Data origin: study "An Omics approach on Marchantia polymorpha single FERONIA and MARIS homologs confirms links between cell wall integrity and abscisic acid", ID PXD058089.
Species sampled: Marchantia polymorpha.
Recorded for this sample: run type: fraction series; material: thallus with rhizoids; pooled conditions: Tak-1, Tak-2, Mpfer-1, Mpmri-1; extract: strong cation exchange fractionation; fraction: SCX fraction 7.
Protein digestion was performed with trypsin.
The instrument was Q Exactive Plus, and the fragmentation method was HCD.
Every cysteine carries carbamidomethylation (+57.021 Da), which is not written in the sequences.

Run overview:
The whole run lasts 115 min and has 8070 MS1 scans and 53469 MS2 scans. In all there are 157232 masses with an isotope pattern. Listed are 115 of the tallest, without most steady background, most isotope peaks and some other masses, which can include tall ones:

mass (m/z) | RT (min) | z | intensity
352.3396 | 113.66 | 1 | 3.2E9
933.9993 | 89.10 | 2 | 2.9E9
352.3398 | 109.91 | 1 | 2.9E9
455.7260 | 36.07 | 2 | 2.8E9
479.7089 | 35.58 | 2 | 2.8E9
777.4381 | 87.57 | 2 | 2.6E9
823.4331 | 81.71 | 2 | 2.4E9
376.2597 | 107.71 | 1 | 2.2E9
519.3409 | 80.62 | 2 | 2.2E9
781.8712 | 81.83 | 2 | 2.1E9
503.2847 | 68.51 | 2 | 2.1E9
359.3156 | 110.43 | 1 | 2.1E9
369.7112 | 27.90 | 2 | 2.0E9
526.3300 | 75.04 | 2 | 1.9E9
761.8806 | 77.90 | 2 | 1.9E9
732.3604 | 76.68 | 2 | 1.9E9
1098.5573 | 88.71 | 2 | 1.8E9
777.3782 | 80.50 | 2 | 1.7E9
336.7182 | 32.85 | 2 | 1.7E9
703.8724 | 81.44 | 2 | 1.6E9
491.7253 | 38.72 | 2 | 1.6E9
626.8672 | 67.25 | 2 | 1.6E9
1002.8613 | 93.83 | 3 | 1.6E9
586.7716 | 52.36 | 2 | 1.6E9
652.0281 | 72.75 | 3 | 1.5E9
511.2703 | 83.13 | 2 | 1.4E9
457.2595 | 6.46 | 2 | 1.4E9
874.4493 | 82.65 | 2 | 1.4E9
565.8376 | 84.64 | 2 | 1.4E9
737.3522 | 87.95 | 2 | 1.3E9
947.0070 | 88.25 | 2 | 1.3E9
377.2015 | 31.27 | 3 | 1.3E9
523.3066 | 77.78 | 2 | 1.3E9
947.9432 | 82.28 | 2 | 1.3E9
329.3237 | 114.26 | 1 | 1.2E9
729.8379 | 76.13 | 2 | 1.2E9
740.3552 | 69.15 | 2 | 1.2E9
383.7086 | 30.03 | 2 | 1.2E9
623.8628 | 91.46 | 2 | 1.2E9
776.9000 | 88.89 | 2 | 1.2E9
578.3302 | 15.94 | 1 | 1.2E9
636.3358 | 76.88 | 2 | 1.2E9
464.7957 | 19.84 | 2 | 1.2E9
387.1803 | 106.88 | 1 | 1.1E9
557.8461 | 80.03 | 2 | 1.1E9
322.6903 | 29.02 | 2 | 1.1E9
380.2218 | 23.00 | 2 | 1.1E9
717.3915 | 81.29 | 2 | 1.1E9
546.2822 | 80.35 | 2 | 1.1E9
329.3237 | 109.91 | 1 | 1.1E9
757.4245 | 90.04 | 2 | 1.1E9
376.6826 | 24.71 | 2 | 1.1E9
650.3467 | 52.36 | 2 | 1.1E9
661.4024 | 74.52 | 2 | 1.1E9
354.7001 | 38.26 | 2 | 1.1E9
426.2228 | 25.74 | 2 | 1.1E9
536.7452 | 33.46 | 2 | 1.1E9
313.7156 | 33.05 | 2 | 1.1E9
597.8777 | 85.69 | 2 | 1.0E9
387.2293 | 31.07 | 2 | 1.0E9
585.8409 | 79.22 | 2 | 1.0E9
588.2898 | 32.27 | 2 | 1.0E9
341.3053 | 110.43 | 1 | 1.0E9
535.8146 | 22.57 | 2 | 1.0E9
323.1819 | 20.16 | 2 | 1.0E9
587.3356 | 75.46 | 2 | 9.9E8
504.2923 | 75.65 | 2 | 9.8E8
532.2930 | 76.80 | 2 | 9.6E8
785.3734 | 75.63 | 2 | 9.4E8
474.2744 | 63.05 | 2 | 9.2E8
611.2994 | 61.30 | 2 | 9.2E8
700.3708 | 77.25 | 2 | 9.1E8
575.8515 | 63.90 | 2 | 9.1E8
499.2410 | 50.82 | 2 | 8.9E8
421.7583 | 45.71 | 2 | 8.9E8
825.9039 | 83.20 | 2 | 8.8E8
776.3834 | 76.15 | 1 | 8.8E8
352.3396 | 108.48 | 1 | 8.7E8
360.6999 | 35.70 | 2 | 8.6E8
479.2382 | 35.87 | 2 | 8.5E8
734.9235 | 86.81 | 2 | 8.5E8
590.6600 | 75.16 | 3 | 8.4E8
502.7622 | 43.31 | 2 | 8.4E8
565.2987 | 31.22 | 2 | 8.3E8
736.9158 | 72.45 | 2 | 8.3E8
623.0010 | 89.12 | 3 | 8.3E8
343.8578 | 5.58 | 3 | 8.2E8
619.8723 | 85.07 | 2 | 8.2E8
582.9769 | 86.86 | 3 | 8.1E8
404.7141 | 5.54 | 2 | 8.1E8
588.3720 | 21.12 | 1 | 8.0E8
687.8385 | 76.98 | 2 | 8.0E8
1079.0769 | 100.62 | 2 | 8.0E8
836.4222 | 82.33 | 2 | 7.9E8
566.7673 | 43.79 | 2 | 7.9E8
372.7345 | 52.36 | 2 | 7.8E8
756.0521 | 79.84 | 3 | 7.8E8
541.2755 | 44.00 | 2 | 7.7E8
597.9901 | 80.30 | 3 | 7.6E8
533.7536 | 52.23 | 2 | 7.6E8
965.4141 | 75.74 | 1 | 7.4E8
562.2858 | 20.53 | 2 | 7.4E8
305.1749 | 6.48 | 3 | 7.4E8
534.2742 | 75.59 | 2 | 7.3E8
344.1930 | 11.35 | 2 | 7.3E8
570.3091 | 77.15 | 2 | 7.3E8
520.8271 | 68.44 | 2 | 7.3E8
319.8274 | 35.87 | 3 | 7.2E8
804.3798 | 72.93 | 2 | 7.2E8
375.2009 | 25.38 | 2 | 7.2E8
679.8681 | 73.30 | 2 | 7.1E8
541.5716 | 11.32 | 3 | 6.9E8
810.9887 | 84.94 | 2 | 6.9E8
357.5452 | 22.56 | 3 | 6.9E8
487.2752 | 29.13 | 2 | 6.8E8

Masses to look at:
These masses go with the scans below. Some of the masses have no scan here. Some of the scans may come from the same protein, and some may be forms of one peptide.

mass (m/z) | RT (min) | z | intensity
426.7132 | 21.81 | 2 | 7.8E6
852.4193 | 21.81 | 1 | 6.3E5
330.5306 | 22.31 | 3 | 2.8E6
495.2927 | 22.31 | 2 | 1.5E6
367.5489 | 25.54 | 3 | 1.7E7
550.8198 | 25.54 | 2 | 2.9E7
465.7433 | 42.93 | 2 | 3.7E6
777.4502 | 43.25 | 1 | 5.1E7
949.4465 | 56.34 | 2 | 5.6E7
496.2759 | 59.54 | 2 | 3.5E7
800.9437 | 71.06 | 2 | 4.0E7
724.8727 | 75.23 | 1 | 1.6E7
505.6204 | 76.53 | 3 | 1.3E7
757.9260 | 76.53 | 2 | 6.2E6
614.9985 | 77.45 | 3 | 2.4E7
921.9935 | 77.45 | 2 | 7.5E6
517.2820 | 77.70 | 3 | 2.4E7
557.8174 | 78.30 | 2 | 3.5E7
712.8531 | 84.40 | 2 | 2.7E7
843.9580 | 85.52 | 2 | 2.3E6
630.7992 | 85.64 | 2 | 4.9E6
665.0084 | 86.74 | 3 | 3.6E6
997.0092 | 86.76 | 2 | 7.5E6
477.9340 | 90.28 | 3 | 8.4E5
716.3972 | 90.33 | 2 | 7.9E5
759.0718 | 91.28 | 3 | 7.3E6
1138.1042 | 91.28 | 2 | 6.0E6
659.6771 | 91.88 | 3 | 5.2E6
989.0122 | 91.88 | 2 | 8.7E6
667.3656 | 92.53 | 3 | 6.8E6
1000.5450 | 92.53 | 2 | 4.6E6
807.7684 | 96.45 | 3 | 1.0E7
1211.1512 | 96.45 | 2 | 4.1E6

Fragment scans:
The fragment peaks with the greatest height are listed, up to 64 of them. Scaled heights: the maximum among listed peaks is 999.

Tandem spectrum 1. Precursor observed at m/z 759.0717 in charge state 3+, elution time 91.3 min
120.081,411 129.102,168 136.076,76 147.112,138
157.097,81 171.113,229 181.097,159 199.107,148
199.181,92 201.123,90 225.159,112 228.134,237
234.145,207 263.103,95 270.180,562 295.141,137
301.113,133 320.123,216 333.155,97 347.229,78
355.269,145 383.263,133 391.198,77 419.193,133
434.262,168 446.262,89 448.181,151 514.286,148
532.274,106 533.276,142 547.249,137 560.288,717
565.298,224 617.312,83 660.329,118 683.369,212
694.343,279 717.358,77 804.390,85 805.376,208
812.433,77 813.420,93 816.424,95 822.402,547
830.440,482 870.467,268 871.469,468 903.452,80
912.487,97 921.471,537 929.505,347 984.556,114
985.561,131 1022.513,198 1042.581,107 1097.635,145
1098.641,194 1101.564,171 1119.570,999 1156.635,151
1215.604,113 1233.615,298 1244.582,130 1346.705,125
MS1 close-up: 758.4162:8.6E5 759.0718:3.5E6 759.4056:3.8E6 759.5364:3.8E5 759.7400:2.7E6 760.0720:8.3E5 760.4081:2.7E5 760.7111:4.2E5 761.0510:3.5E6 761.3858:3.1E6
Peak annotations: y1 (147.112); y2 (234.145); y3 (347.229); y4 (434.262); y5 (565.298); y6 (694.343); y7 (822.402); y8 (921.471); y9 (1022.513); y10 (1119.570); y10 2+ (560.288); y11 (1233.615); y11 2+ (617.312); y12 (1346.705); b2 (157.097); b3 (270.180); b4 (383.263); b7 (683.369); b8 (830.440); b9 (929.505); b10 (1042.581); b11 (1156.635); y7-H2O (804.390); y7-NH3 (805.376); y8-H2O (903.452); y10-H2O (1101.564); y11-H2O (1215.604); b8-H2O (812.433); b8-NH3 (813.420); b9-NH3 (912.487); a2 (129.102); a4 (355.269); GL internal (171.113); PT-H2O internal (181.097); PT internal (199.107); TV internal (201.123); IN internal (228.134); DGQ internal (301.113); GQF internal (333.155); MSLS internal (419.193); DGQF internal (448.181); imm F (120.081)
ID: VGLIDGQFVINPTVQEMSLSK (99%)
Protein: Endopeptidase Clp (AXG93_1793s1010, A0A176WHW8)

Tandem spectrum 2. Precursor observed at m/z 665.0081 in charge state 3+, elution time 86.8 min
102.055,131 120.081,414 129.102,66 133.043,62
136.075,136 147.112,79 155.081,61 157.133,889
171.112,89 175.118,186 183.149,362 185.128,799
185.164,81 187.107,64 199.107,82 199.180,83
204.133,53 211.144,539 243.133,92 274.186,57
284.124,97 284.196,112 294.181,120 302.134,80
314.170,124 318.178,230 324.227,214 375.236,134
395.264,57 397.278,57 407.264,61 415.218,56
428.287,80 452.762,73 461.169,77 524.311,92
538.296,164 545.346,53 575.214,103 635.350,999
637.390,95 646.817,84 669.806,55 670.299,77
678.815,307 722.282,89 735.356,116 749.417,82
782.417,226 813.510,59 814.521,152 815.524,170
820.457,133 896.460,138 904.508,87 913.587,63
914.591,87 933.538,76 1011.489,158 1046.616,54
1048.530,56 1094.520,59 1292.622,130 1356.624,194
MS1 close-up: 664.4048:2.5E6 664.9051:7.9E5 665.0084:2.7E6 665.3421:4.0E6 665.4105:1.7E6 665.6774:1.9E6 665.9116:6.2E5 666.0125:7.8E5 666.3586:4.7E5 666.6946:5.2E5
Peak annotations: y1 (175.118); y2 (274.186); y3 (375.236); y4 (538.296); y5 (635.350); y5 2+ (318.178); y6 (782.417); y7 (896.460); y8 (1011.489); y11 (1356.624); y11 2+ (678.815); y12 2+ (735.356); b2 (185.128); b3 (314.170); b5 (524.311); b6 (637.390); y9-CH4SO (1094.520); y11-CH4SO (1292.622); y11-CH4SO 2+ (646.817); y11-H2O 2+ (669.806); y11-NH3 2+ (670.299); a2 (157.133); PT-CO internal (171.112); PI-CO internal (183.149); PT internal (199.107); PI internal (211.144); LE internal (243.133); PIL internal (324.227); PTM(+15.99)D internal (461.169); PTM(+15.99)DN internal (575.214); PTM(+15.99)DNF internal (722.282); imm E (102.055); imm F (120.081); imm Y (136.075)
ID: ALEPILPTM(+15.99)DNFPYTVR (99%)
Protein: Endopeptidase Clp (AXG93_1793s1010, A0A176WHW8)

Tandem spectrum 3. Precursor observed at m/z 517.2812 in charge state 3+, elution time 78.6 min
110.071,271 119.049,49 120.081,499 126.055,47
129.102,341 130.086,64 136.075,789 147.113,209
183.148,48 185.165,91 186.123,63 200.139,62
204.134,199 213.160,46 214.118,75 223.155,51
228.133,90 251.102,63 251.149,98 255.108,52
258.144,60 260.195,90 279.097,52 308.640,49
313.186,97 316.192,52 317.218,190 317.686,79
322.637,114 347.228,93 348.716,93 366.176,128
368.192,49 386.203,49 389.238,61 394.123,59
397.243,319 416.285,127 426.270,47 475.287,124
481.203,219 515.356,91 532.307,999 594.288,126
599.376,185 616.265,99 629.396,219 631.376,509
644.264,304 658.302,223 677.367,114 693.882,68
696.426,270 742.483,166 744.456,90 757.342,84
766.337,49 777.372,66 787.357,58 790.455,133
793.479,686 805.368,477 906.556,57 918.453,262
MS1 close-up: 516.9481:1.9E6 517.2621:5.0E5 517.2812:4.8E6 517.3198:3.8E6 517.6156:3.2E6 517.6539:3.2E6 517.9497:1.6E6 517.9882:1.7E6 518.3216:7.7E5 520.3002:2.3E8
Peak annotations: y1 (147.113); y3 (389.238); y5 (599.376); y6 (696.426); y6 2+ (348.716); y7 (793.479); y7 2+ (397.243); y8 (906.556); y12 2+ (693.882); b2 (279.097); b3 (394.123); b5 (644.264); b5 2+ (322.637); b6 (757.342); y1-H2O (129.102); y1-NH3 (130.086); y2-H2O (258.144); a2 (251.102); a5 (616.265); DIH internal (366.176); DDIH internal (481.203); imm H (110.071); imm Y (136.075)
ID: YDDIHIPPPILEK (99%)
Protein: Endopeptidase Clp (AXG93_1793s1010, A0A176WHW8)

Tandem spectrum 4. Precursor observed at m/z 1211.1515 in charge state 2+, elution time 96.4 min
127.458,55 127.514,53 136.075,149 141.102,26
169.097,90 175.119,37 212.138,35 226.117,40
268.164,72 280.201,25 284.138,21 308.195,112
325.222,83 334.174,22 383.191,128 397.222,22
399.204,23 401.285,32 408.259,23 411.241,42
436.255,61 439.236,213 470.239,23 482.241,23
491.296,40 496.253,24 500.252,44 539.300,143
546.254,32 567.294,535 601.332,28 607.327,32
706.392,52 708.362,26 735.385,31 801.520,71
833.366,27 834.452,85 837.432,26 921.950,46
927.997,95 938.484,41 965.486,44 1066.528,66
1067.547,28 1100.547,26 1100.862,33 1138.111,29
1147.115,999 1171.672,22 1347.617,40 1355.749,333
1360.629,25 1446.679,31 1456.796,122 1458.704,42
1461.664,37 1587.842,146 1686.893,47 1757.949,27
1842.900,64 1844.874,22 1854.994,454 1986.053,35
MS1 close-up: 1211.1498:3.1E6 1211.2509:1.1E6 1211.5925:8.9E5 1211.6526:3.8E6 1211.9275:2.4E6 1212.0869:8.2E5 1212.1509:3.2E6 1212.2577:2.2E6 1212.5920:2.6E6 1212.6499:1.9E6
Peak annotations: y1 (175.119); y3 (401.285); y7 (801.520); y11 (1171.672); y13 (1355.749); y14 (1456.796); y15 (1587.842); y16 (1686.893); y17 (1757.949); y18 (1854.994); y18 2+ (927.997); y19 (1986.053); y22 2+ (1147.115); b3 (226.117); b5 (436.255); b6 (567.294); b8 (735.385); b9 (834.452); b10 (965.486); b11 (1066.528); y22-H2O 2+ (1138.111); a5 (408.259); a6 (539.300); AP-CO internal (141.102); AP internal (169.097); PAV internal (268.164); PPL internal (308.195); MPAV internal (399.204); PPLM internal (439.236); PAVMT internal (500.252); PPLMPA internal (607.327)
ID: GAPPLMPAVMTPSGPTDLSTVLLR (99%)
Protein: Endopeptidase Clp (AXG93_1793s1010, A0A176WHW8)
Another precursor seems to contribute: GIYPAVDPLDSTSTMLQPWIVGEEHYETAQGVK, charge 3, m/z 1211.26; its peaks: b3 (334.174); b6 (601.332); y12 (1347.617); y13 (1446.679); y16 (1842.900)

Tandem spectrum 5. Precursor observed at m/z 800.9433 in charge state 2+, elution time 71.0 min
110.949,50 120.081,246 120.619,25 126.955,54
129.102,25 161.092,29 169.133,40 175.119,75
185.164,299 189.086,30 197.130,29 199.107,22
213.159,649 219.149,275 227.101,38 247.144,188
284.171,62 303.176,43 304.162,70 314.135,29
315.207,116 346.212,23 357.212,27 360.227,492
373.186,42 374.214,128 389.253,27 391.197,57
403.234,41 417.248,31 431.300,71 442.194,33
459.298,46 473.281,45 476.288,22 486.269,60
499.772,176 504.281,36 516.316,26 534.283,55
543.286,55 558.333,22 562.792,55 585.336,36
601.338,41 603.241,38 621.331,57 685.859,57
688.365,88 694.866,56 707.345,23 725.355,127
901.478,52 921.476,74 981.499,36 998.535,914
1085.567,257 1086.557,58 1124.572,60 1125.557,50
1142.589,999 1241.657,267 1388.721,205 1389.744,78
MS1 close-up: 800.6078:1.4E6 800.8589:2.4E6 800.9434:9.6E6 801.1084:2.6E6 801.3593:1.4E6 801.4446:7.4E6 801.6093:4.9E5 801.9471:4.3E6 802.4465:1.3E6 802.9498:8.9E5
Peak annotations: y1 (175.119); y2 (303.176); y3 (374.214); y4 (473.281); y5 (601.338); y6 (688.365); y8 (901.478); y9 (998.535); y9 2+ (499.772); y10 (1085.567); y10 2+ (543.286); y11 (1142.589); y12 (1241.657); y12 2+ (621.331); y13 (1388.721); y13 2+ (694.866); b2 (213.159); b3 (360.227); b4 (459.298); b5 (516.316); y9-NH3 (981.499); y10-H2O 2+ (534.283); y11-H2O (1124.572); y11-NH3 (1125.557); y11-H2O 2+ (562.792); y13-H2O 2+ (685.859); b6-H2O (585.336); a2 (185.164); a4 (431.300); PV-CO internal (169.133); PV internal (197.130); VF-CO internal (219.149); VF internal (247.144); FVG internal (304.162); VFV internal (346.212); FVGS internal (391.197); VFVG internal (403.234); imm F (120.081)
ID: IVFVGSPVNSQVAQR (99%)
Protein: Endopeptidase Clp (AXG93_1793s1010, A0A176WHW8)

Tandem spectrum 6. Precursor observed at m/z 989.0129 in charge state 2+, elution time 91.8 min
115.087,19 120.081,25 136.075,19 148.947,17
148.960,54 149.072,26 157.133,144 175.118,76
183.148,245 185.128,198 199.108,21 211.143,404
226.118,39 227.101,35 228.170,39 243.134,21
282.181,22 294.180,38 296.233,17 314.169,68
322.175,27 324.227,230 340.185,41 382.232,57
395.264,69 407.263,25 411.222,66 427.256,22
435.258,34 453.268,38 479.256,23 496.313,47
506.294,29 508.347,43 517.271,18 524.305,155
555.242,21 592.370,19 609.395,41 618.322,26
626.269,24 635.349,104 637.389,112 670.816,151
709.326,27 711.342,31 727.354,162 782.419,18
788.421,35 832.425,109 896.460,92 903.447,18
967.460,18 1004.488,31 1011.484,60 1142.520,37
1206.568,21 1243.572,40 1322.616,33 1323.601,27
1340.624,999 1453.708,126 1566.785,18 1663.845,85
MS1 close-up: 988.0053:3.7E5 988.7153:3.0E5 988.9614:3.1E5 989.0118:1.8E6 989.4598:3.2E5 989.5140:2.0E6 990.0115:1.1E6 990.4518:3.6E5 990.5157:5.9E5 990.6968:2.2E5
Compared with scan 2, the neutral mass is about 15.99 Da lighter. The peaks in common include that scan's b3, b5, b6, y1, y5, y6, y7 and y8. Moved by the same mass, divided by the ion's charge: scan 2's y11 to 1340.624, y11 2+ to 670.816, y12 2+ to 727.354.
Peak annotations: y1 (175.118); y5 (635.349); y6 (782.419); y7 (896.460); y8 (1011.484); y9 (1142.520); y10 (1243.572); y11 (1340.624); y11 2+ (670.816); y12 (1453.708); y12 2+ (727.354); y13 (1566.785); y14 (1663.845); y14 2+ (832.425); b2 (185.128); b3 (314.169); b4 (411.222); b5 (524.305); b6 (637.389); y5-NH3 (618.322); y11-H2O (1322.616); y11-NH3 (1323.601); b5-H2O (506.294); a2 (157.133); a5 (496.313); a6 (609.395); PI-CO internal (183.148); PT internal (199.108); PI internal (211.143); EP internal (227.101); LE internal (243.134); LEP-H2O internal (322.175); PIL internal (324.227); LEP internal (340.185); LEPI internal (453.268); imm F (120.081); imm Y (136.075)
ID: ALEPILPTMDNFPYTVR (99%)
Protein: Endopeptidase Clp (AXG93_1793s1010, A0A176WHW8)

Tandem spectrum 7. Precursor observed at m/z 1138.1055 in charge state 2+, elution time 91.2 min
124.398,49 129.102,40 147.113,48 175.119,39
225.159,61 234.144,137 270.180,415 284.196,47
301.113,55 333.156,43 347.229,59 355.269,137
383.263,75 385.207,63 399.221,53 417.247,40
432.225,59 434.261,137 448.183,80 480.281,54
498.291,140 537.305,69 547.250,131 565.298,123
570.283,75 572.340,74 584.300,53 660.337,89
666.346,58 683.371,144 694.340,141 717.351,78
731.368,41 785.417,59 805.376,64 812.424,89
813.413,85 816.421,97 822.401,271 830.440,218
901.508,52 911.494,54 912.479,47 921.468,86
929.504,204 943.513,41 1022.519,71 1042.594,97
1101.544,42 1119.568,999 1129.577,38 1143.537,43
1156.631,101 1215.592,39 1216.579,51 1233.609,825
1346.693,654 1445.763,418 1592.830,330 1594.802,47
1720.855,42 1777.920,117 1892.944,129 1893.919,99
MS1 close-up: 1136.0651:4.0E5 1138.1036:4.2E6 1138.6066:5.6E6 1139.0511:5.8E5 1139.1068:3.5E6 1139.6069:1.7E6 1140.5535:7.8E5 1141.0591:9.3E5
The same neutral mass as scan 1, in a different charge state and at about the same time. Shared peaks include that scan's y5, y6, y7, y8, y9, y10, y11 and y12.
Peak annotations: y1 (147.113); y2 (234.144); y3 (347.229); y4 (434.261); y5 (565.298); y6 (694.340); y7 (822.401); y8 (921.468); y9 (1022.519); y10 (1119.568); y11 (1233.609); y12 (1346.693); y13 (1445.763); y14 (1592.830); y16 (1777.920); y17 (1892.944); b3 (270.180); b4 (383.263); b5 (498.291); b7 (683.371); b8 (830.440); b9 (929.504); b10 (1042.594); b11 (1156.631); y7-NH3 (805.376); y11-H2O (1215.592); y11-NH3 (1216.579); b5-H2O (480.281); b6-H2O (537.305); b7-NH3 (666.346); b8-H2O (812.424); b8-NH3 (813.413); b9-H2O (911.494); b9-NH3 (912.479); a2 (129.102); a4 (355.269); a9 (901.508); precursor-NH3 2+ (1129.577); GLI internal (284.196); DGQ internal (301.113); GQF internal (333.156); GLID internal (399.221); GQFV internal (432.225); DGQF internal (448.183)
ID: VGLIDGQFVINPTVQEMSLSK (99%)
Protein: Endopeptidase Clp (AXG93_1793s1010, A0A176WHW8)

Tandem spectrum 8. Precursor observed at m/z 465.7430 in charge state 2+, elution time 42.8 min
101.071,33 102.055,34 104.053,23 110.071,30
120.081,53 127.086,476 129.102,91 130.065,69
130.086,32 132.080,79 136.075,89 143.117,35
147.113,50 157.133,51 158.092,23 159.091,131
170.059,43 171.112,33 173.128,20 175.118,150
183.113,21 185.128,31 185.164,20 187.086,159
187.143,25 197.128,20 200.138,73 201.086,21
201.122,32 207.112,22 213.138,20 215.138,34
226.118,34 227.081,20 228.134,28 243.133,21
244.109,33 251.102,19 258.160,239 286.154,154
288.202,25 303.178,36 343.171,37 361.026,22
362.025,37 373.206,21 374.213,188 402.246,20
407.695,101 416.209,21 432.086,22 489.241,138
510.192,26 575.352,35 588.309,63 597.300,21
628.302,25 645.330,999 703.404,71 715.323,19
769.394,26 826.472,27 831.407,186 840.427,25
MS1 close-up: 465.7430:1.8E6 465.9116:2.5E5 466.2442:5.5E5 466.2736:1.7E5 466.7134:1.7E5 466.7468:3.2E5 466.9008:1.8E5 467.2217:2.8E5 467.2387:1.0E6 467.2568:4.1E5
Peak annotations: y1 (175.118); y2 (303.178); y3 (374.213); y4 (489.241); y5 (588.309); y6 (645.330); y7 (831.407); y7 2+ (416.209); b2 (286.154); b3 (343.171); b6 (628.302); y1-NH3 (158.092); y7-NH3 2+ (407.695); a2 (258.160); WG internal (244.109); imm Q (101.071); imm W (159.091)
ID: VWGVDAQR (99%)
Protein: THIF-type NAD/FAD binding fold domain-containing protein (AXG93_1617s1380, A0A176W7Q2)

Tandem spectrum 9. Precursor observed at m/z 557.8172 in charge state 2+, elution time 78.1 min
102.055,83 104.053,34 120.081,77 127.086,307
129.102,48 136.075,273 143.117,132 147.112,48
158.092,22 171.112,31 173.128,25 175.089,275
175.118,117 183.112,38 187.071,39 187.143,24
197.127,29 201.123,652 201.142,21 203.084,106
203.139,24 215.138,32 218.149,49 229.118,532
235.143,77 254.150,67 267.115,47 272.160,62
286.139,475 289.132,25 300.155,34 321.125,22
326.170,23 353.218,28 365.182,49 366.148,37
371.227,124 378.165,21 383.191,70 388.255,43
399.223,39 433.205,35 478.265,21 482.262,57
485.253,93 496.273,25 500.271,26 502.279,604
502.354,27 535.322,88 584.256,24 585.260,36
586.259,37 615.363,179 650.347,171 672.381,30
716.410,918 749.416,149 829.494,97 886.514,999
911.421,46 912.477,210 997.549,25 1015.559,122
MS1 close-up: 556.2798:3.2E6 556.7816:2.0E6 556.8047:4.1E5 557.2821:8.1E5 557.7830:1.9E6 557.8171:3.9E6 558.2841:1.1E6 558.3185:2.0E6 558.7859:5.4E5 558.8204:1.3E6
Peak annotations: y1 (175.118); y4 (502.279); y5 (615.363); y6 (716.410); y7 (829.494); y8 (886.514); y9 (1015.559); b2 (229.118); b3 (286.139); b4 (399.223); b5 (500.271); y1-NH3 (158.092); y2-NH3 (289.132); y4-NH3 (485.253); y9-H2O (997.549); b5-H2O (482.262); a2 (201.123); a4 (371.227); GI-CO internal (143.117); GI internal (171.112); EG internal (187.071); IT-CO internal (187.143); PV internal (197.127); IT internal (215.138); GIT-H2O internal (254.150); GIT internal (272.160); EGI internal (300.155); imm E (102.055); imm M (104.053)
ID: VEGITIPVMR (99%)
Protein: Endopeptidase Clp (AXG93_1793s1010, A0A176WHW8)
Another precursor seems to contribute: AMYVDFGLAK, charge 2, m/z 557.78; its peaks: y1 (147.112); b2 (203.084); y2 (218.149); b3 (366.148); y4 (388.255); y5 (535.322); y6 (650.347); y7 (749.416); y8 (912.477)

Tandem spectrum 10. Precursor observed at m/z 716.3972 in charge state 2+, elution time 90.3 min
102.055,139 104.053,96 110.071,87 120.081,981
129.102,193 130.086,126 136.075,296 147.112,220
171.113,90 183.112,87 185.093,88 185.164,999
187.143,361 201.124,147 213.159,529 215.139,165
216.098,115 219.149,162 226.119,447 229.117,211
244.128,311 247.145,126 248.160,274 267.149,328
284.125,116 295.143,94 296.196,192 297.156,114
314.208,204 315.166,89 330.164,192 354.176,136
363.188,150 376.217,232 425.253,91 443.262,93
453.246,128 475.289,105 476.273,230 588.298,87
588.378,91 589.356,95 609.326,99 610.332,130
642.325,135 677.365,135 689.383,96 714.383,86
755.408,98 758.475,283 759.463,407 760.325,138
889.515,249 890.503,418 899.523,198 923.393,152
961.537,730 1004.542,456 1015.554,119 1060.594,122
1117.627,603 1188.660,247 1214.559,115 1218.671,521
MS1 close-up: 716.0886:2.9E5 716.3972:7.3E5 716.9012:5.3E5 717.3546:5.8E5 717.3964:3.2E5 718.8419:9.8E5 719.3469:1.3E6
Peak annotations: y1 (147.112); y2 (248.160); y3 (363.188); y4 (476.273); y5 (589.356); y7 (759.463); y8 (890.503); y9 (961.537); y10 (1060.594); y11 (1117.627); y12 (1188.660); b3 (244.128); b4 (315.166); y1-H2O (129.102); y1-NH3 (130.086); b3-H2O (226.119); b4-H2O (297.156); b5-H2O (354.176); b6-H2O (453.246); LDT internal (330.164); imm M (104.053)
ID: GSVAGVAMGLILDTK (99%)
Protein: Endopeptidase Clp (AXG93_1793s1010, A0A176WHW8)

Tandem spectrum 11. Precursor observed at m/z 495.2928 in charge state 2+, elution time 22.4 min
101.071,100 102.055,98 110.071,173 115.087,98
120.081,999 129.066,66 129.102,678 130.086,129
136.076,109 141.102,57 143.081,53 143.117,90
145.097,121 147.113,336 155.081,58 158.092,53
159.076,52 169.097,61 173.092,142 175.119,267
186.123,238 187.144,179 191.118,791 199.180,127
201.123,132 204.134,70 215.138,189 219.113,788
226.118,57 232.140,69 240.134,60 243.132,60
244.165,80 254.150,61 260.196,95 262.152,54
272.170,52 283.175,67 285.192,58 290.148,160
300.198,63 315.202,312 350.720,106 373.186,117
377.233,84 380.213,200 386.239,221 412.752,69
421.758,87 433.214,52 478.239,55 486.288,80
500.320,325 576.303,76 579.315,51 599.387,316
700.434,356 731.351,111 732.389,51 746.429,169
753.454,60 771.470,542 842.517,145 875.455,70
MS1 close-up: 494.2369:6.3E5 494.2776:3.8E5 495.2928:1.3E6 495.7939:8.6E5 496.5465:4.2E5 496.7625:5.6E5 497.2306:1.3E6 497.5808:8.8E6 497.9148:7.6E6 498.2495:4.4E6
Peak annotations: y1 (147.113); y3 (315.202); y5 (500.320); y6 (599.387); y6 2+ (300.198); y7 (700.434); y7 2+ (350.720); y8 (771.470); y8 2+ (386.239); y9 (842.517); y9 2+ (421.758); b2 (219.113); b3 (290.148); y1-H2O (129.102); y1-NH3 (130.086); y2-NH3 (201.123); y8-H2O (753.454); y8-H2O 2+ (377.233); y9-H2O 2+ (412.752); b4-H2O (373.186); a2 (191.118); a3 (262.152); precursor-H2O 2+ (486.288); AA-CO internal (115.087); PA-CO internal (141.102); AA internal (143.081); AT-CO internal (145.097); AT-H2O internal (155.081); PA internal (169.097); AT internal (173.092); GK internal (186.123); GKP internal (283.175); VGK internal (285.192); imm F (120.081)
ID: FAATVGKPAK (99%)
Protein: Endopeptidase Clp (AXG93_1793s1010, A0A176WHW8)

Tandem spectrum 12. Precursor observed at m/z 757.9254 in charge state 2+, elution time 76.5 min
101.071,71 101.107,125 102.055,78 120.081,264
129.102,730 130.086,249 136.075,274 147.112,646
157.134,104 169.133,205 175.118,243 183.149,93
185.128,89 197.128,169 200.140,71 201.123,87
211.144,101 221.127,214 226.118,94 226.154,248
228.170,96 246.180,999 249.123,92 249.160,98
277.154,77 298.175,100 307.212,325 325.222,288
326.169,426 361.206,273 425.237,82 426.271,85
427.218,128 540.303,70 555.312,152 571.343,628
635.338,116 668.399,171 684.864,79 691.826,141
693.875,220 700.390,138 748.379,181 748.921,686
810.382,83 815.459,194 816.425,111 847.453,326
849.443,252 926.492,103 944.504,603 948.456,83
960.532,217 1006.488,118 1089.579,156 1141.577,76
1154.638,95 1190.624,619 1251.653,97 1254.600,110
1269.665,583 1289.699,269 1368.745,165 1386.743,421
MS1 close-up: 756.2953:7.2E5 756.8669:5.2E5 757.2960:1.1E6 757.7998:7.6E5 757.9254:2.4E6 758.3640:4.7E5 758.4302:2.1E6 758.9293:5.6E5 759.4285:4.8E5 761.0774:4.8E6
Peak annotations: y1 (147.112); y2 (246.180); y3 (361.206); y5 (571.343); y6 (700.390); y7 (847.453); y8 (960.532); y9 (1089.579); y10 (1190.624); y11 (1289.699); y12 (1386.743); y12 2+ (693.875); b2 (226.154); b3 (325.222); b4 (426.271); b5 (555.312); b6 (668.399); b7 (815.459); b8 (944.504); b10 (1154.638); b11 (1269.665); b11 2+ (635.338); b12 (1368.745); b12 2+ (684.864); y1-H2O (129.102); y1-NH3 (130.086); y2-H2O (228.170); b3-H2O (307.212); b8-H2O (926.492); b11-H2O (1251.653); a1 (101.107); precursor-H2O 2+ (748.921); PV-CO internal (169.133); PI-CO internal (183.149); PV internal (197.128); VT internal (201.123); PI internal (211.144); PVT internal (298.175); PID internal (326.169); PIDV internal (425.237); PVTE internal (427.218); PVTEL internal (540.303); imm E (102.055); imm F (120.081)
ID: KPVTELFEPIDVK (99%)
Protein: Endopeptidase Clp (AXG93_1793s1010, A0A176WHW8)

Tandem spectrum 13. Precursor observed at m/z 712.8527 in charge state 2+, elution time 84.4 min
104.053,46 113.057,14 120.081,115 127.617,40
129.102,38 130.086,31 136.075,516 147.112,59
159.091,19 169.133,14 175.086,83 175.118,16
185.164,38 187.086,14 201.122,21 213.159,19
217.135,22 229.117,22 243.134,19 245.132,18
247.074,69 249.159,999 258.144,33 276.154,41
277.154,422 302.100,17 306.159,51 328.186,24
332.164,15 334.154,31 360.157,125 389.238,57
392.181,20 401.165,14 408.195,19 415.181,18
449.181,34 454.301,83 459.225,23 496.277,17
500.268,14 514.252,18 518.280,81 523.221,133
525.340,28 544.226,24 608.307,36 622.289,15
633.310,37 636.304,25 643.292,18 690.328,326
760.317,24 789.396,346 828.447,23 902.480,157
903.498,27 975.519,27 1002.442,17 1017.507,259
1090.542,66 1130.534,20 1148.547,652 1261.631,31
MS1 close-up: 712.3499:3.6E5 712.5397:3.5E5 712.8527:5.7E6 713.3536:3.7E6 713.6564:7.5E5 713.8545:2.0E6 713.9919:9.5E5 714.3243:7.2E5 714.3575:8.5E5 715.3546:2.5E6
Peak annotations: y1 (147.112); y2 (276.154); y3 (389.238); y4 (518.280); y5 (633.310); y6 (690.328); y7 (789.396); y8 (902.480); y9 (1017.507); y10 (1148.547); y11 (1261.631); b2 (277.154); b3 (408.195); b4 (523.221); b5 (636.304); y1-H2O (129.102); y1-NH3 (130.086); y2-H2O (258.144); y4-H2O (500.268); y10-H2O (1130.534); a2 (249.159); a5 (608.307); IV-CO internal (185.164); DI-CO internal (201.122); IV internal (213.159); IM-CO internal (217.135); DI internal (229.117); EL internal (243.134); IM internal (245.132); MD internal (247.074); GDE internal (302.100); DIV internal (328.186); IMD internal (360.157); VGDE internal (401.165); GDEL internal (415.181); MDIV internal (459.225); imm M (104.053); imm Y (136.075)
ID: YIMDIVGDELEK (99%)
Protein: Endopeptidase Clp (AXG93_1793s1010, A0A176WHW8)

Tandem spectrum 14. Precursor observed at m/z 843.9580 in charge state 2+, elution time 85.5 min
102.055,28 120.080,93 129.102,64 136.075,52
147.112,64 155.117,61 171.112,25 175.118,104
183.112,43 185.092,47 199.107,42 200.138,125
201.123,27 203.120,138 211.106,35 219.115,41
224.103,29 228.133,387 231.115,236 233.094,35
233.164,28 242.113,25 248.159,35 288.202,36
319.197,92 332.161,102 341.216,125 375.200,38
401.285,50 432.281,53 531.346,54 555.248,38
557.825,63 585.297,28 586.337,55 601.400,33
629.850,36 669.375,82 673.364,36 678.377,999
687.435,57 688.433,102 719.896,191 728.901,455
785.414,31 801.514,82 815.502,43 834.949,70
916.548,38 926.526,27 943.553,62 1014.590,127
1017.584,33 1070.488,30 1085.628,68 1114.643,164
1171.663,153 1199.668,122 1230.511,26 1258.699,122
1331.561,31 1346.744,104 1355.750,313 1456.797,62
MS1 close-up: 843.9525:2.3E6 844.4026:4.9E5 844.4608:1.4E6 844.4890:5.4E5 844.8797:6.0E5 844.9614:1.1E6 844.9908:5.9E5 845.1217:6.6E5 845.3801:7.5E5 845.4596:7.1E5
Relative to scan 4, the neutral mass is about 734.39 Da lighter. The peaks in common include scan 4's y1, y3, y7, y11, y13 and y14.
Peak annotations: y1 (175.118); y2 (288.202); y3 (401.285); y5 (601.400); y6 (688.433); y7 (801.514); y8 (916.548); y9 (1017.584); y10 (1114.643); y10 2+ (557.825); y11 (1171.663); y11 2+ (586.337); y12 (1258.699); y12 2+ (629.850); y13 (1355.750); y13 2+ (678.377); y14 (1456.797); y14 2+ (728.901); b2 (231.115); b3 (332.161); y13-H2O 2+ (669.375); y14-H2O 2+ (719.896); y15-H2O 2+ (785.414); a2 (203.120); precursor-H2O 2+ (834.949); TP-CO internal (171.112); LS-H2O internal (183.112); PS internal (185.092); TP internal (199.107); LS internal (201.123); PSG-H2O internal (224.103); MT internal (233.094); PSG internal (242.113)
ID: VMTPSGPTDLSTVLLR (99%)
Protein: Endopeptidase Clp (AXG93_1793s1010, A0A176WHW8)

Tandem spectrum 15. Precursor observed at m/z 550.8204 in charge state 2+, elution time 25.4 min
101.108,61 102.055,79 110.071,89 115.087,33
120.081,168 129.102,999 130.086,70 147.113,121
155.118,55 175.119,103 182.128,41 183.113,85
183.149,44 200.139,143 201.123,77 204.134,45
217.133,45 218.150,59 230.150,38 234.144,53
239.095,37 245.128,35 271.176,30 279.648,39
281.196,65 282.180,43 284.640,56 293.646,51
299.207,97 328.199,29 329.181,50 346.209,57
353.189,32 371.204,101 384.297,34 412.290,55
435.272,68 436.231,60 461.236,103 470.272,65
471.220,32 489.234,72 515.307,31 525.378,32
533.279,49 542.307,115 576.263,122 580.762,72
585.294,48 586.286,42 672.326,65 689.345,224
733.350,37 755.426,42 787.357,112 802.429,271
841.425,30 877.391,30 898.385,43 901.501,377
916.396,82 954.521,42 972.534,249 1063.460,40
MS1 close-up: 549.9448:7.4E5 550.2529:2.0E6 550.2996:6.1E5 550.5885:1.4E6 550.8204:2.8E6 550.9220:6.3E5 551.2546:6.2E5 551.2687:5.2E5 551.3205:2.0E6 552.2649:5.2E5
Peak annotations: y1 (147.113); y2 (218.150); y3 (346.209); y4 (461.236); y5 (576.263); y6 (689.345); y7 (802.429); y8 (901.501); y9 (972.534); b2 (200.139); b3 (299.207); b4 (412.290); b5 (525.378); b7 (755.426); b9 (954.521); y1-H2O (129.102); y1-NH3 (130.086); y2-NH3 (201.123); y3-H2O (328.199); y3-NH3 (329.181); y6-NH3 (672.326); b2-H2O (182.128); b2-NH3 (183.113); b3-H2O (281.196); b3-NH3 (282.180); a1 (101.108); a4 (384.297); precursor-NH3 2+ (542.307)
ID: KAVLLDDQAK (99%)
Protein: Endopeptidase Clp (AXG93_1793s1010, A0A176WHW8)
Another precursor seems to contribute: TKDGSPFEDSDVHSK, charge 3, m/z 550.25; its peaks: b2 (230.150); y2 (234.144); y3 (371.204); y4 (470.272); b6 (586.286); b7 (733.350); y7 (787.357); y8 (916.396)

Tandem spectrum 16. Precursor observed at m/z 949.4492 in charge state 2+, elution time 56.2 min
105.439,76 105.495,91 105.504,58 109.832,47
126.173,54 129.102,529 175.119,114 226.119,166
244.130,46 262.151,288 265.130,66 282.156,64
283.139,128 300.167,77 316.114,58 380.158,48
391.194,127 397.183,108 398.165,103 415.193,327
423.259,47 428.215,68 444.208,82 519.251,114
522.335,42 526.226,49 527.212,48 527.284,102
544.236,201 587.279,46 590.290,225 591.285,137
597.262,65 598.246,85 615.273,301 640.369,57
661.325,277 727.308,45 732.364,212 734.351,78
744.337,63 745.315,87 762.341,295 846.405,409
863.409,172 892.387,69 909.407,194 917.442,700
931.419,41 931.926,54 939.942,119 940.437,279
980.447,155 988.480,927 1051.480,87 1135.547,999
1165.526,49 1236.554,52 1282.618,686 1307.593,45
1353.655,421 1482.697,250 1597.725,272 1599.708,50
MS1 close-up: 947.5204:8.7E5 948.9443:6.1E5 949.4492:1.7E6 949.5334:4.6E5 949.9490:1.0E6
Peak annotations: nothing assigned
ID: none found
Several fragments fit a peptide of similar m/z: GNKDEAFFAANAAAQESR, charge 2, m/z 948.95; its peaks: y1 (175.119); y2 (262.151); b3 (300.167); y3 (391.194); b4 (415.193); y4 (519.251); b5 (544.236); y5 (590.290); b6 (615.273); y6 (661.325); y7 (732.364); b7 (762.341); y8 (846.405); b8 (909.407); y9 (917.442); b9 (980.447); y10 (988.480); b10 (1051.480); y11 (1135.547); b11 (1165.526); y12 (1282.618); b13 (1307.593); y13 (1353.655); y14 (1482.697); y15 (1597.725)

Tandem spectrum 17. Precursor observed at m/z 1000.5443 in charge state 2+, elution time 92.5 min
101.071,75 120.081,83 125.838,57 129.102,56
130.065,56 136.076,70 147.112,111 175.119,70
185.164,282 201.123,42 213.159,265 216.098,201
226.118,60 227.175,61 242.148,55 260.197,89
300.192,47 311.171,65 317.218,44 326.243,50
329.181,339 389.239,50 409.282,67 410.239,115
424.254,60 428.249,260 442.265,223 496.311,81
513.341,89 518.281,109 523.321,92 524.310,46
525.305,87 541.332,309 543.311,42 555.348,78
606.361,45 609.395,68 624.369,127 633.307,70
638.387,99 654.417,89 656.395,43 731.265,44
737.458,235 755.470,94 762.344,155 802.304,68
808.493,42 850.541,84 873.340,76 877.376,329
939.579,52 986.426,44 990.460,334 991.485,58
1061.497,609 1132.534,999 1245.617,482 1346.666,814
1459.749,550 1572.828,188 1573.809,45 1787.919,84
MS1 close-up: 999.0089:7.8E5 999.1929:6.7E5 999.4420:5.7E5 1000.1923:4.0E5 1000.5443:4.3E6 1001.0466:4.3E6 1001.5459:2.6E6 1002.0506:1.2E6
Peak annotations: y1 (147.112); y2 (260.197); y3 (389.239); y4 (518.281); y5 (633.307); y6 (762.344); y7 (877.376); y8 (990.460); y9 (1061.497); y10 (1132.534); y11 (1245.617); y12 (1346.666); y13 (1459.749); y14 (1572.828); y16 (1787.919); b2 (213.159); b3 (300.192); b4 (428.249); b5 (541.332); b6 (654.417); b7 (755.470); b9 (939.579); y1-H2O (129.102); b4-H2O (410.239); b5-H2O (523.321); b5-NH3 (524.310); b7-H2O (737.458); b8-H2O (850.541); a2 (185.164); a5 (513.341); IS internal (201.123); SQ internal (216.098); LL internal (227.175); QL internal (242.148); ISQ-H2O internal (311.171); ISQ internal (329.181); ISQL internal (442.265); imm Q (101.071)
ID: VISQLLTLAAIDEDEEIK (99%)
Protein: Endopeptidase Clp (AXG93_1793s1010, A0A176WHW8)

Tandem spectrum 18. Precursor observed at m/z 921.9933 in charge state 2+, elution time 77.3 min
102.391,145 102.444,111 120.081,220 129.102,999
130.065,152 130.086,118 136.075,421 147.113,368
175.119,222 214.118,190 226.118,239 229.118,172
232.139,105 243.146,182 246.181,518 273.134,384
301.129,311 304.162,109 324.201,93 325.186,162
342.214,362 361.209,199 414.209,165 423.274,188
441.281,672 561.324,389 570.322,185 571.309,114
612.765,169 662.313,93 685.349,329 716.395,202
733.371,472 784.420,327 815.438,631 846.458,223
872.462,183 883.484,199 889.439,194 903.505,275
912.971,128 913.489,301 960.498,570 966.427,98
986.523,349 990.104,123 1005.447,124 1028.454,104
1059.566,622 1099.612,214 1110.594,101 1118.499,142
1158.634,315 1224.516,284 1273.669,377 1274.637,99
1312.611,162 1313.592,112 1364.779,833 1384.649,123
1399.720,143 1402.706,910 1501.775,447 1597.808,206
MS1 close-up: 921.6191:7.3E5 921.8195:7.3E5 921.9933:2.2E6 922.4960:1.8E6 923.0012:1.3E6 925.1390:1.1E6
Peak annotations: y1 (147.113); y2 (246.181); y3 (361.209); y5 (561.324); y7 (733.371); y8 (846.458); y9 (960.498); y10 (1059.566); y11 (1158.634); y12 (1273.669); y13 (1402.706); y14 (1501.775); y15 2+ (815.438); y16 2+ (872.462); b2 (214.118); b3 (342.214); b4 (441.281); b5 (570.322); b6 (685.349); b7 (784.420); b8 (883.484); b15 (1597.808); y1-H2O (129.102); y1-NH3 (130.086); y11-NH3 2+ (571.309); b3-H2O (324.201); b3-NH3 (325.186); b4-H2O (423.274); precursor-NH3 2+ (913.489); VE internal (229.118); NK internal (243.146)
ID: VNKVEDVVNLGDSLDVK (99%)
Protein: Endopeptidase Clp (AXG93_1793s1010, A0A176WHW8)

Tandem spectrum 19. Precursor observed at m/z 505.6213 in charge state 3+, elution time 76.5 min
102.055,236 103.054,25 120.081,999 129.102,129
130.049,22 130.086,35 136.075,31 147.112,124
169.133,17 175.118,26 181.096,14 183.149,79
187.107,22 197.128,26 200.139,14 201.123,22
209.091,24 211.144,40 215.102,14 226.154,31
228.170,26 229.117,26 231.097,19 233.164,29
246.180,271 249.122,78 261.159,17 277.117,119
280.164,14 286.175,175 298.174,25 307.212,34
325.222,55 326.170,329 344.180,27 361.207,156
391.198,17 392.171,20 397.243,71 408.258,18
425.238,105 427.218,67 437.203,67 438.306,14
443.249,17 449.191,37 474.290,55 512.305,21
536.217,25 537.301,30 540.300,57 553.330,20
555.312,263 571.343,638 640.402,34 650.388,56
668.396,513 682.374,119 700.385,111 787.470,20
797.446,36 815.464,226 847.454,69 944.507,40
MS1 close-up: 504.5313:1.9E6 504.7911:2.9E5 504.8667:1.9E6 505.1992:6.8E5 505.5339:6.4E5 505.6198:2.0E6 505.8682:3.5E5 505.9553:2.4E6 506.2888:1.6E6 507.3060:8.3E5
Same neutral mass as scan 12, in a different charge state and at about the same time. The peaks in common include that scan's b7, b8, y1, y2, y3, y5, y6 and y7.
Peak annotations: y1 (147.112); y2 (246.180); y3 (361.207); y4 (474.290); y5 (571.343); y5 2+ (286.175); y6 (700.385); y7 (847.454); b2 (226.154); b3 (325.222); b5 (555.312); b6 (668.396); b7 (815.464); b8 (944.507); y1-H2O (129.102); y1-NH3 (130.086); y2-H2O (228.170); y3-NH3 (344.180); y5-H2O (553.330); y6-H2O (682.374); b3-H2O (307.212); b4-H2O (408.258); b5-H2O (537.301); b6-H2O (650.388); b7-H2O (797.446); a6 (640.402); a7 (787.470); PV-CO internal (169.133); PI-CO internal (183.149); DV-CO internal (187.107); PV internal (197.128); VT internal (201.123); PI internal (211.144); DV internal (215.102); ID internal (229.117); TE internal (231.097); LF-CO internal (233.164); FE-CO internal (249.122); LF internal (261.159); FE internal (277.117); PVT-H2O internal (280.164); PVT internal (298.174); PID internal (326.170); PIDV internal (425.238); PVTE internal (427.218); VTEL internal (443.249); PVTEL internal (540.300); imm E (102.055); imm F (120.081)
ID: KPVTELFEPIDVK (99%)
Protein: Endopeptidase Clp (AXG93_1793s1010, A0A176WHW8)

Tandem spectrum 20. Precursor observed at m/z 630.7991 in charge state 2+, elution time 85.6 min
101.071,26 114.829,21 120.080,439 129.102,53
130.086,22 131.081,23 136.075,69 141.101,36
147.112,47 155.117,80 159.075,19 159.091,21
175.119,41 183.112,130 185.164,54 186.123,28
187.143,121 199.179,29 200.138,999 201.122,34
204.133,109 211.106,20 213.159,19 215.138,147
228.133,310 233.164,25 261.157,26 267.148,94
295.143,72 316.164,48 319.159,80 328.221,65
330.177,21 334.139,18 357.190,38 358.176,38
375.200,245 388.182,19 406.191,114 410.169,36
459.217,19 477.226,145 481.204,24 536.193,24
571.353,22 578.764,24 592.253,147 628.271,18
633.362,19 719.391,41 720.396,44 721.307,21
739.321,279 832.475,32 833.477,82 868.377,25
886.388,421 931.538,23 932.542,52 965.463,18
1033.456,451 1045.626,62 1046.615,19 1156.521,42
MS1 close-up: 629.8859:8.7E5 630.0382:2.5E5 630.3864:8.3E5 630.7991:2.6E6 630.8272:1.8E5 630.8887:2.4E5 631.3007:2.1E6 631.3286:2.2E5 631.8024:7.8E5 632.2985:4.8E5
Peak annotations: y1 (147.112); y2 (204.133); y3 (319.159); y4 (406.191); y5 (477.226); y6 (592.253); y7 (739.321); y8 (886.388); y9 (1033.456); b2 (228.133); b3 (375.200); y1-H2O (129.102); y1-NH3 (130.086); y2-H2O (186.123); y4-H2O (388.182); y5-H2O (459.217); y7-H2O (721.307); y8-H2O (868.377); b2-NH3 (211.106); b3-H2O (357.190); b3-NH3 (358.176); a2 (200.138); AS-CO internal (131.081); AS internal (159.075); LF-CO internal (233.164); LF internal (261.157); FF-CO internal (267.148); FF internal (295.143); FDA internal (334.139); FFD internal (410.169); FFDA internal (481.204); imm F (120.080)
ID: NLFFFDASDGK (99%)
Protein: THIF-type NAD/FAD binding fold domain-containing protein (AXG93_1617s1380, A0A176W7Q2)
Another precursor seems to contribute: TLLVLSGVTDLK, charge 2, m/z 629.88; its peaks: b2 (215.138); b3 (328.221); y7 (719.391); y8 (832.475); y9 (931.538)

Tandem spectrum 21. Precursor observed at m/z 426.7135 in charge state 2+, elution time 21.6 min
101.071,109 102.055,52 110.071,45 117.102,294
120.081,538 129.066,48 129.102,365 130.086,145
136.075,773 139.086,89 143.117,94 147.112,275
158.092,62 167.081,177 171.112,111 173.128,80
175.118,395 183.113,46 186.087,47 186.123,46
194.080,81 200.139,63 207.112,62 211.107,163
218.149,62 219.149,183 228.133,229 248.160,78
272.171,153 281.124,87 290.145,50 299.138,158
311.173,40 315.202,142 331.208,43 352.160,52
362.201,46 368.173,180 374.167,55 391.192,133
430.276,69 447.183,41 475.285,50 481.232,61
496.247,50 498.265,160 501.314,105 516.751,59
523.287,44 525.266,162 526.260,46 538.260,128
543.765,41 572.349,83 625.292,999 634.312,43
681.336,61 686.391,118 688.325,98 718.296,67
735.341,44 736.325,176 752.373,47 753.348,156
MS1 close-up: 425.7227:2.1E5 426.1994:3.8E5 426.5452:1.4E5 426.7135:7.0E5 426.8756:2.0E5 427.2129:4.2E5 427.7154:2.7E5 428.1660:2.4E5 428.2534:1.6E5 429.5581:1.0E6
Peak annotations: y1 (175.118); y2 (290.145); y3 (391.192); y4 (538.260); y5 (625.292); y6 (753.348); b2 (228.133); y1-NH3 (158.092); y3-NH3 (374.167); y6-H2O (735.341); y6-NH3 (736.325); y6-H2O 2+ (368.173); b2-NH3 (211.107); a2 (200.139); imm Q (101.071); imm F (120.081)
ID: VQSFTDR (99%)
Protein: Endopeptidase Clp (AXG93_1793s1010, A0A176WHW8)

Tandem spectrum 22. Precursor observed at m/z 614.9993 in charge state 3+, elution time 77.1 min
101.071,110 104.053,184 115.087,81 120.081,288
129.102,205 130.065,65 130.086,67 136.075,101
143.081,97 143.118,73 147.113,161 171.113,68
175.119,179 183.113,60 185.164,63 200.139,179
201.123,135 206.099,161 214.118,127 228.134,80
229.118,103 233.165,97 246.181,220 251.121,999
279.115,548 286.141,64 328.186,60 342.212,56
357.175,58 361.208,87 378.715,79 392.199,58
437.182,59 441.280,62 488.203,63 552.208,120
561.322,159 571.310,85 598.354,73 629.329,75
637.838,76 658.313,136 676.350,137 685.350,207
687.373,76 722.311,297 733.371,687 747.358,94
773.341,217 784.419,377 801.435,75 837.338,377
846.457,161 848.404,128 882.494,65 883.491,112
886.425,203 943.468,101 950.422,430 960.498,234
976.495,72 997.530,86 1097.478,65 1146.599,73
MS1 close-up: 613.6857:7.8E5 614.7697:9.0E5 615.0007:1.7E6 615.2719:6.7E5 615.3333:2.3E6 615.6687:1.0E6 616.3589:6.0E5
The same neutral mass as scan 18, in a different charge state and at about the same time. The peaks in common include that scan's b8, y1, y2, y3, y5, y7, y8 and y9.
Peak annotations: y1 (147.113); y2 (246.181); y3 (361.208); y5 (561.322); y6 (676.350); y7 (733.371); y8 (846.457); y9 (960.498); b2 (214.118); b3 (342.212); b4 (441.280); b6 (685.350); b7 (784.419); b8 (883.491); b9 (997.530); y1-H2O (129.102); y1-NH3 (130.086); y9-NH3 (943.468); y11-NH3 2+ (571.310); LGD internal (286.141); LDV internal (328.186)
ID: VNKVEDVVNLGDSLDVK (99%)
Protein: Endopeptidase Clp (AXG93_1793s1010, A0A176WHW8)

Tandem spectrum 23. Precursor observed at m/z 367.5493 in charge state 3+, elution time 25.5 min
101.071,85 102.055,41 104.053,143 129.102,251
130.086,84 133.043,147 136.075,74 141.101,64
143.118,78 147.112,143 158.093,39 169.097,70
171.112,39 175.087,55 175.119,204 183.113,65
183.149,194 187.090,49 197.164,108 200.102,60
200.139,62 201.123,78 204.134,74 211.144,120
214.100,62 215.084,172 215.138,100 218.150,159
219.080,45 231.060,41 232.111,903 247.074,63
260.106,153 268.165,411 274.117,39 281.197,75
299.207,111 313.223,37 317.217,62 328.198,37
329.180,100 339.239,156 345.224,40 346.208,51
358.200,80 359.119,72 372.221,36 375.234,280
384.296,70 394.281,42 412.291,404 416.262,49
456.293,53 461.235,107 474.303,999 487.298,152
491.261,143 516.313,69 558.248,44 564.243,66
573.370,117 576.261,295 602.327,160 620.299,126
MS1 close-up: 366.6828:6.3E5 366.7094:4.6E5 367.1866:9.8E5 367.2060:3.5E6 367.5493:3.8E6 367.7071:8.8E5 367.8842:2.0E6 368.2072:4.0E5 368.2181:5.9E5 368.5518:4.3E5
The same neutral mass as scan 15, at another charge and at about the same time. Shared peaks include that scan's b2, b3, b4, y1, y2, y3, y4 and y5.
Peak annotations: y1 (147.112); y2 (218.150); y3 (346.208); y4 (461.235); y5 (576.261); b2 (200.139); b3 (299.207); b4 (412.291); y1-H2O (129.102); y1-NH3 (130.086); y2-NH3 (201.123); y3-H2O (328.198); y3-NH3 (329.180); y5-H2O (558.248); b2-NH3 (183.113); b3-H2O (281.197); b3-H2O 2+ (141.101); b4-H2O (394.281); a4 (384.296); DDQ internal (359.119); imm Q (101.071)
ID: KAVLLDDQAK (99%)
Protein: Endopeptidase Clp (AXG93_1793s1010, A0A176WHW8)

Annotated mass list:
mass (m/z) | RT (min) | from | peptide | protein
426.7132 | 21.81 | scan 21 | VQSFTDR | Endopeptidase Clp (A0A176WHW8)
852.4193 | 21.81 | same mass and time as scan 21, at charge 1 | VQSFTDR | Endopeptidase Clp (A0A176WHW8)
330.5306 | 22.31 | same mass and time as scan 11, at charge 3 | FAATVGKPAK | Endopeptidase Clp (A0A176WHW8)
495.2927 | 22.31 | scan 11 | FAATVGKPAK | Endopeptidase Clp (A0A176WHW8)
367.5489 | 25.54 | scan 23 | KAVLLDDQAK | Endopeptidase Clp (A0A176WHW8)
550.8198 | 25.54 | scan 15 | KAVLLDDQAK | Endopeptidase Clp (A0A176WHW8)
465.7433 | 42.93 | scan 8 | VWGVDAQR | THIF-type NAD/FAD binding fold domain-containing protein (A0A176W7Q2)
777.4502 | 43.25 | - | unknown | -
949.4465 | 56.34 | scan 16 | unknown | -
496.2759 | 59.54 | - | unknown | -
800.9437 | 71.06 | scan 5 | IVFVGSPVNSQVAQR | Endopeptidase Clp (A0A176WHW8)
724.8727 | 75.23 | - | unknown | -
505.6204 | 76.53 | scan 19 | KPVTELFEPIDVK | Endopeptidase Clp (A0A176WHW8)
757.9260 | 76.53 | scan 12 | KPVTELFEPIDVK | Endopeptidase Clp (A0A176WHW8)
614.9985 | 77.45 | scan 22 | VNKVEDVVNLGDSLDVK | Endopeptidase Clp (A0A176WHW8)
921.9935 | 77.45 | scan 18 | VNKVEDVVNLGDSLDVK | Endopeptidase Clp (A0A176WHW8)
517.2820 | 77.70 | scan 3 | YDDIHIPPPILEK | Endopeptidase Clp (A0A176WHW8)
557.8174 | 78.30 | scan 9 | VEGITIPVMR | Endopeptidase Clp (A0A176WHW8)
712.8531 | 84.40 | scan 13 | YIMDIVGDELEK | Endopeptidase Clp (A0A176WHW8)
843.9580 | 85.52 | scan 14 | VMTPSGPTDLSTVLLR | Endopeptidase Clp (A0A176WHW8)
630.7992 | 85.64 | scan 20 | NLFFFDASDGK | THIF-type NAD/FAD binding fold domain-containing protein (A0A176W7Q2)
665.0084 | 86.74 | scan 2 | ALEPILPTM(+15.99)DNFPYTVR | Endopeptidase Clp (A0A176WHW8)
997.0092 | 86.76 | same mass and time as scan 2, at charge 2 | ALEPILPTM(+15.99)DNFPYTVR | Endopeptidase Clp (A0A176WHW8)
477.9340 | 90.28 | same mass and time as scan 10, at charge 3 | GSVAGVAMGLILDTK | Endopeptidase Clp (A0A176WHW8)
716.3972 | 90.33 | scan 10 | GSVAGVAMGLILDTK | Endopeptidase Clp (A0A176WHW8)
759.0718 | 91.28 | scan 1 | VGLIDGQFVINPTVQEMSLSK | Endopeptidase Clp (A0A176WHW8)
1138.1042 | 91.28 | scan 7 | VGLIDGQFVINPTVQEMSLSK | Endopeptidase Clp (A0A176WHW8)
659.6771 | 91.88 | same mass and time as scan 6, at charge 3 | ALEPILPTMDNFPYTVR | Endopeptidase Clp (A0A176WHW8)
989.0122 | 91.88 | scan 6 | ALEPILPTMDNFPYTVR | Endopeptidase Clp (A0A176WHW8)
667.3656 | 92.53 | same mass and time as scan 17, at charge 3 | VISQLLTLAAIDEDEEIK | Endopeptidase Clp (A0A176WHW8)
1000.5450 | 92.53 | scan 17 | VISQLLTLAAIDEDEEIK | Endopeptidase Clp (A0A176WHW8)
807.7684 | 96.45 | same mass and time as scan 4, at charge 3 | GAPPLMPAVMTPSGPTDLSTVLLR | Endopeptidase Clp (A0A176WHW8)
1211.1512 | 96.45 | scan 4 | GAPPLMPAVMTPSGPTDLSTVLLR | Endopeptidase Clp (A0A176WHW8)

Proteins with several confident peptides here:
- Scans 1, 2, 3, 4, 5, 6, 7, 9, 10, 11, 12, 13, 14, 15, 17, 18, 19, 21, 22 and 23: 15 peptides of Endopeptidase Clp (AXG93_1793s1010, A0A176WHW8). These scans cover residues 107-130, 133-165, 269-275, 669-689, 737-771, 849-861, 978-994, 1027-1041, 1085-1094, 1235-1251 and 1266-1275 of its 1311 residues.
- Scans 8 and 20: 2 peptides of THIF-type NAD/FAD binding fold domain-containing protein (AXG93_1617s1380, A0A176W7Q2). These scans cover residues 27-34 and 310-320 of its 328 residues.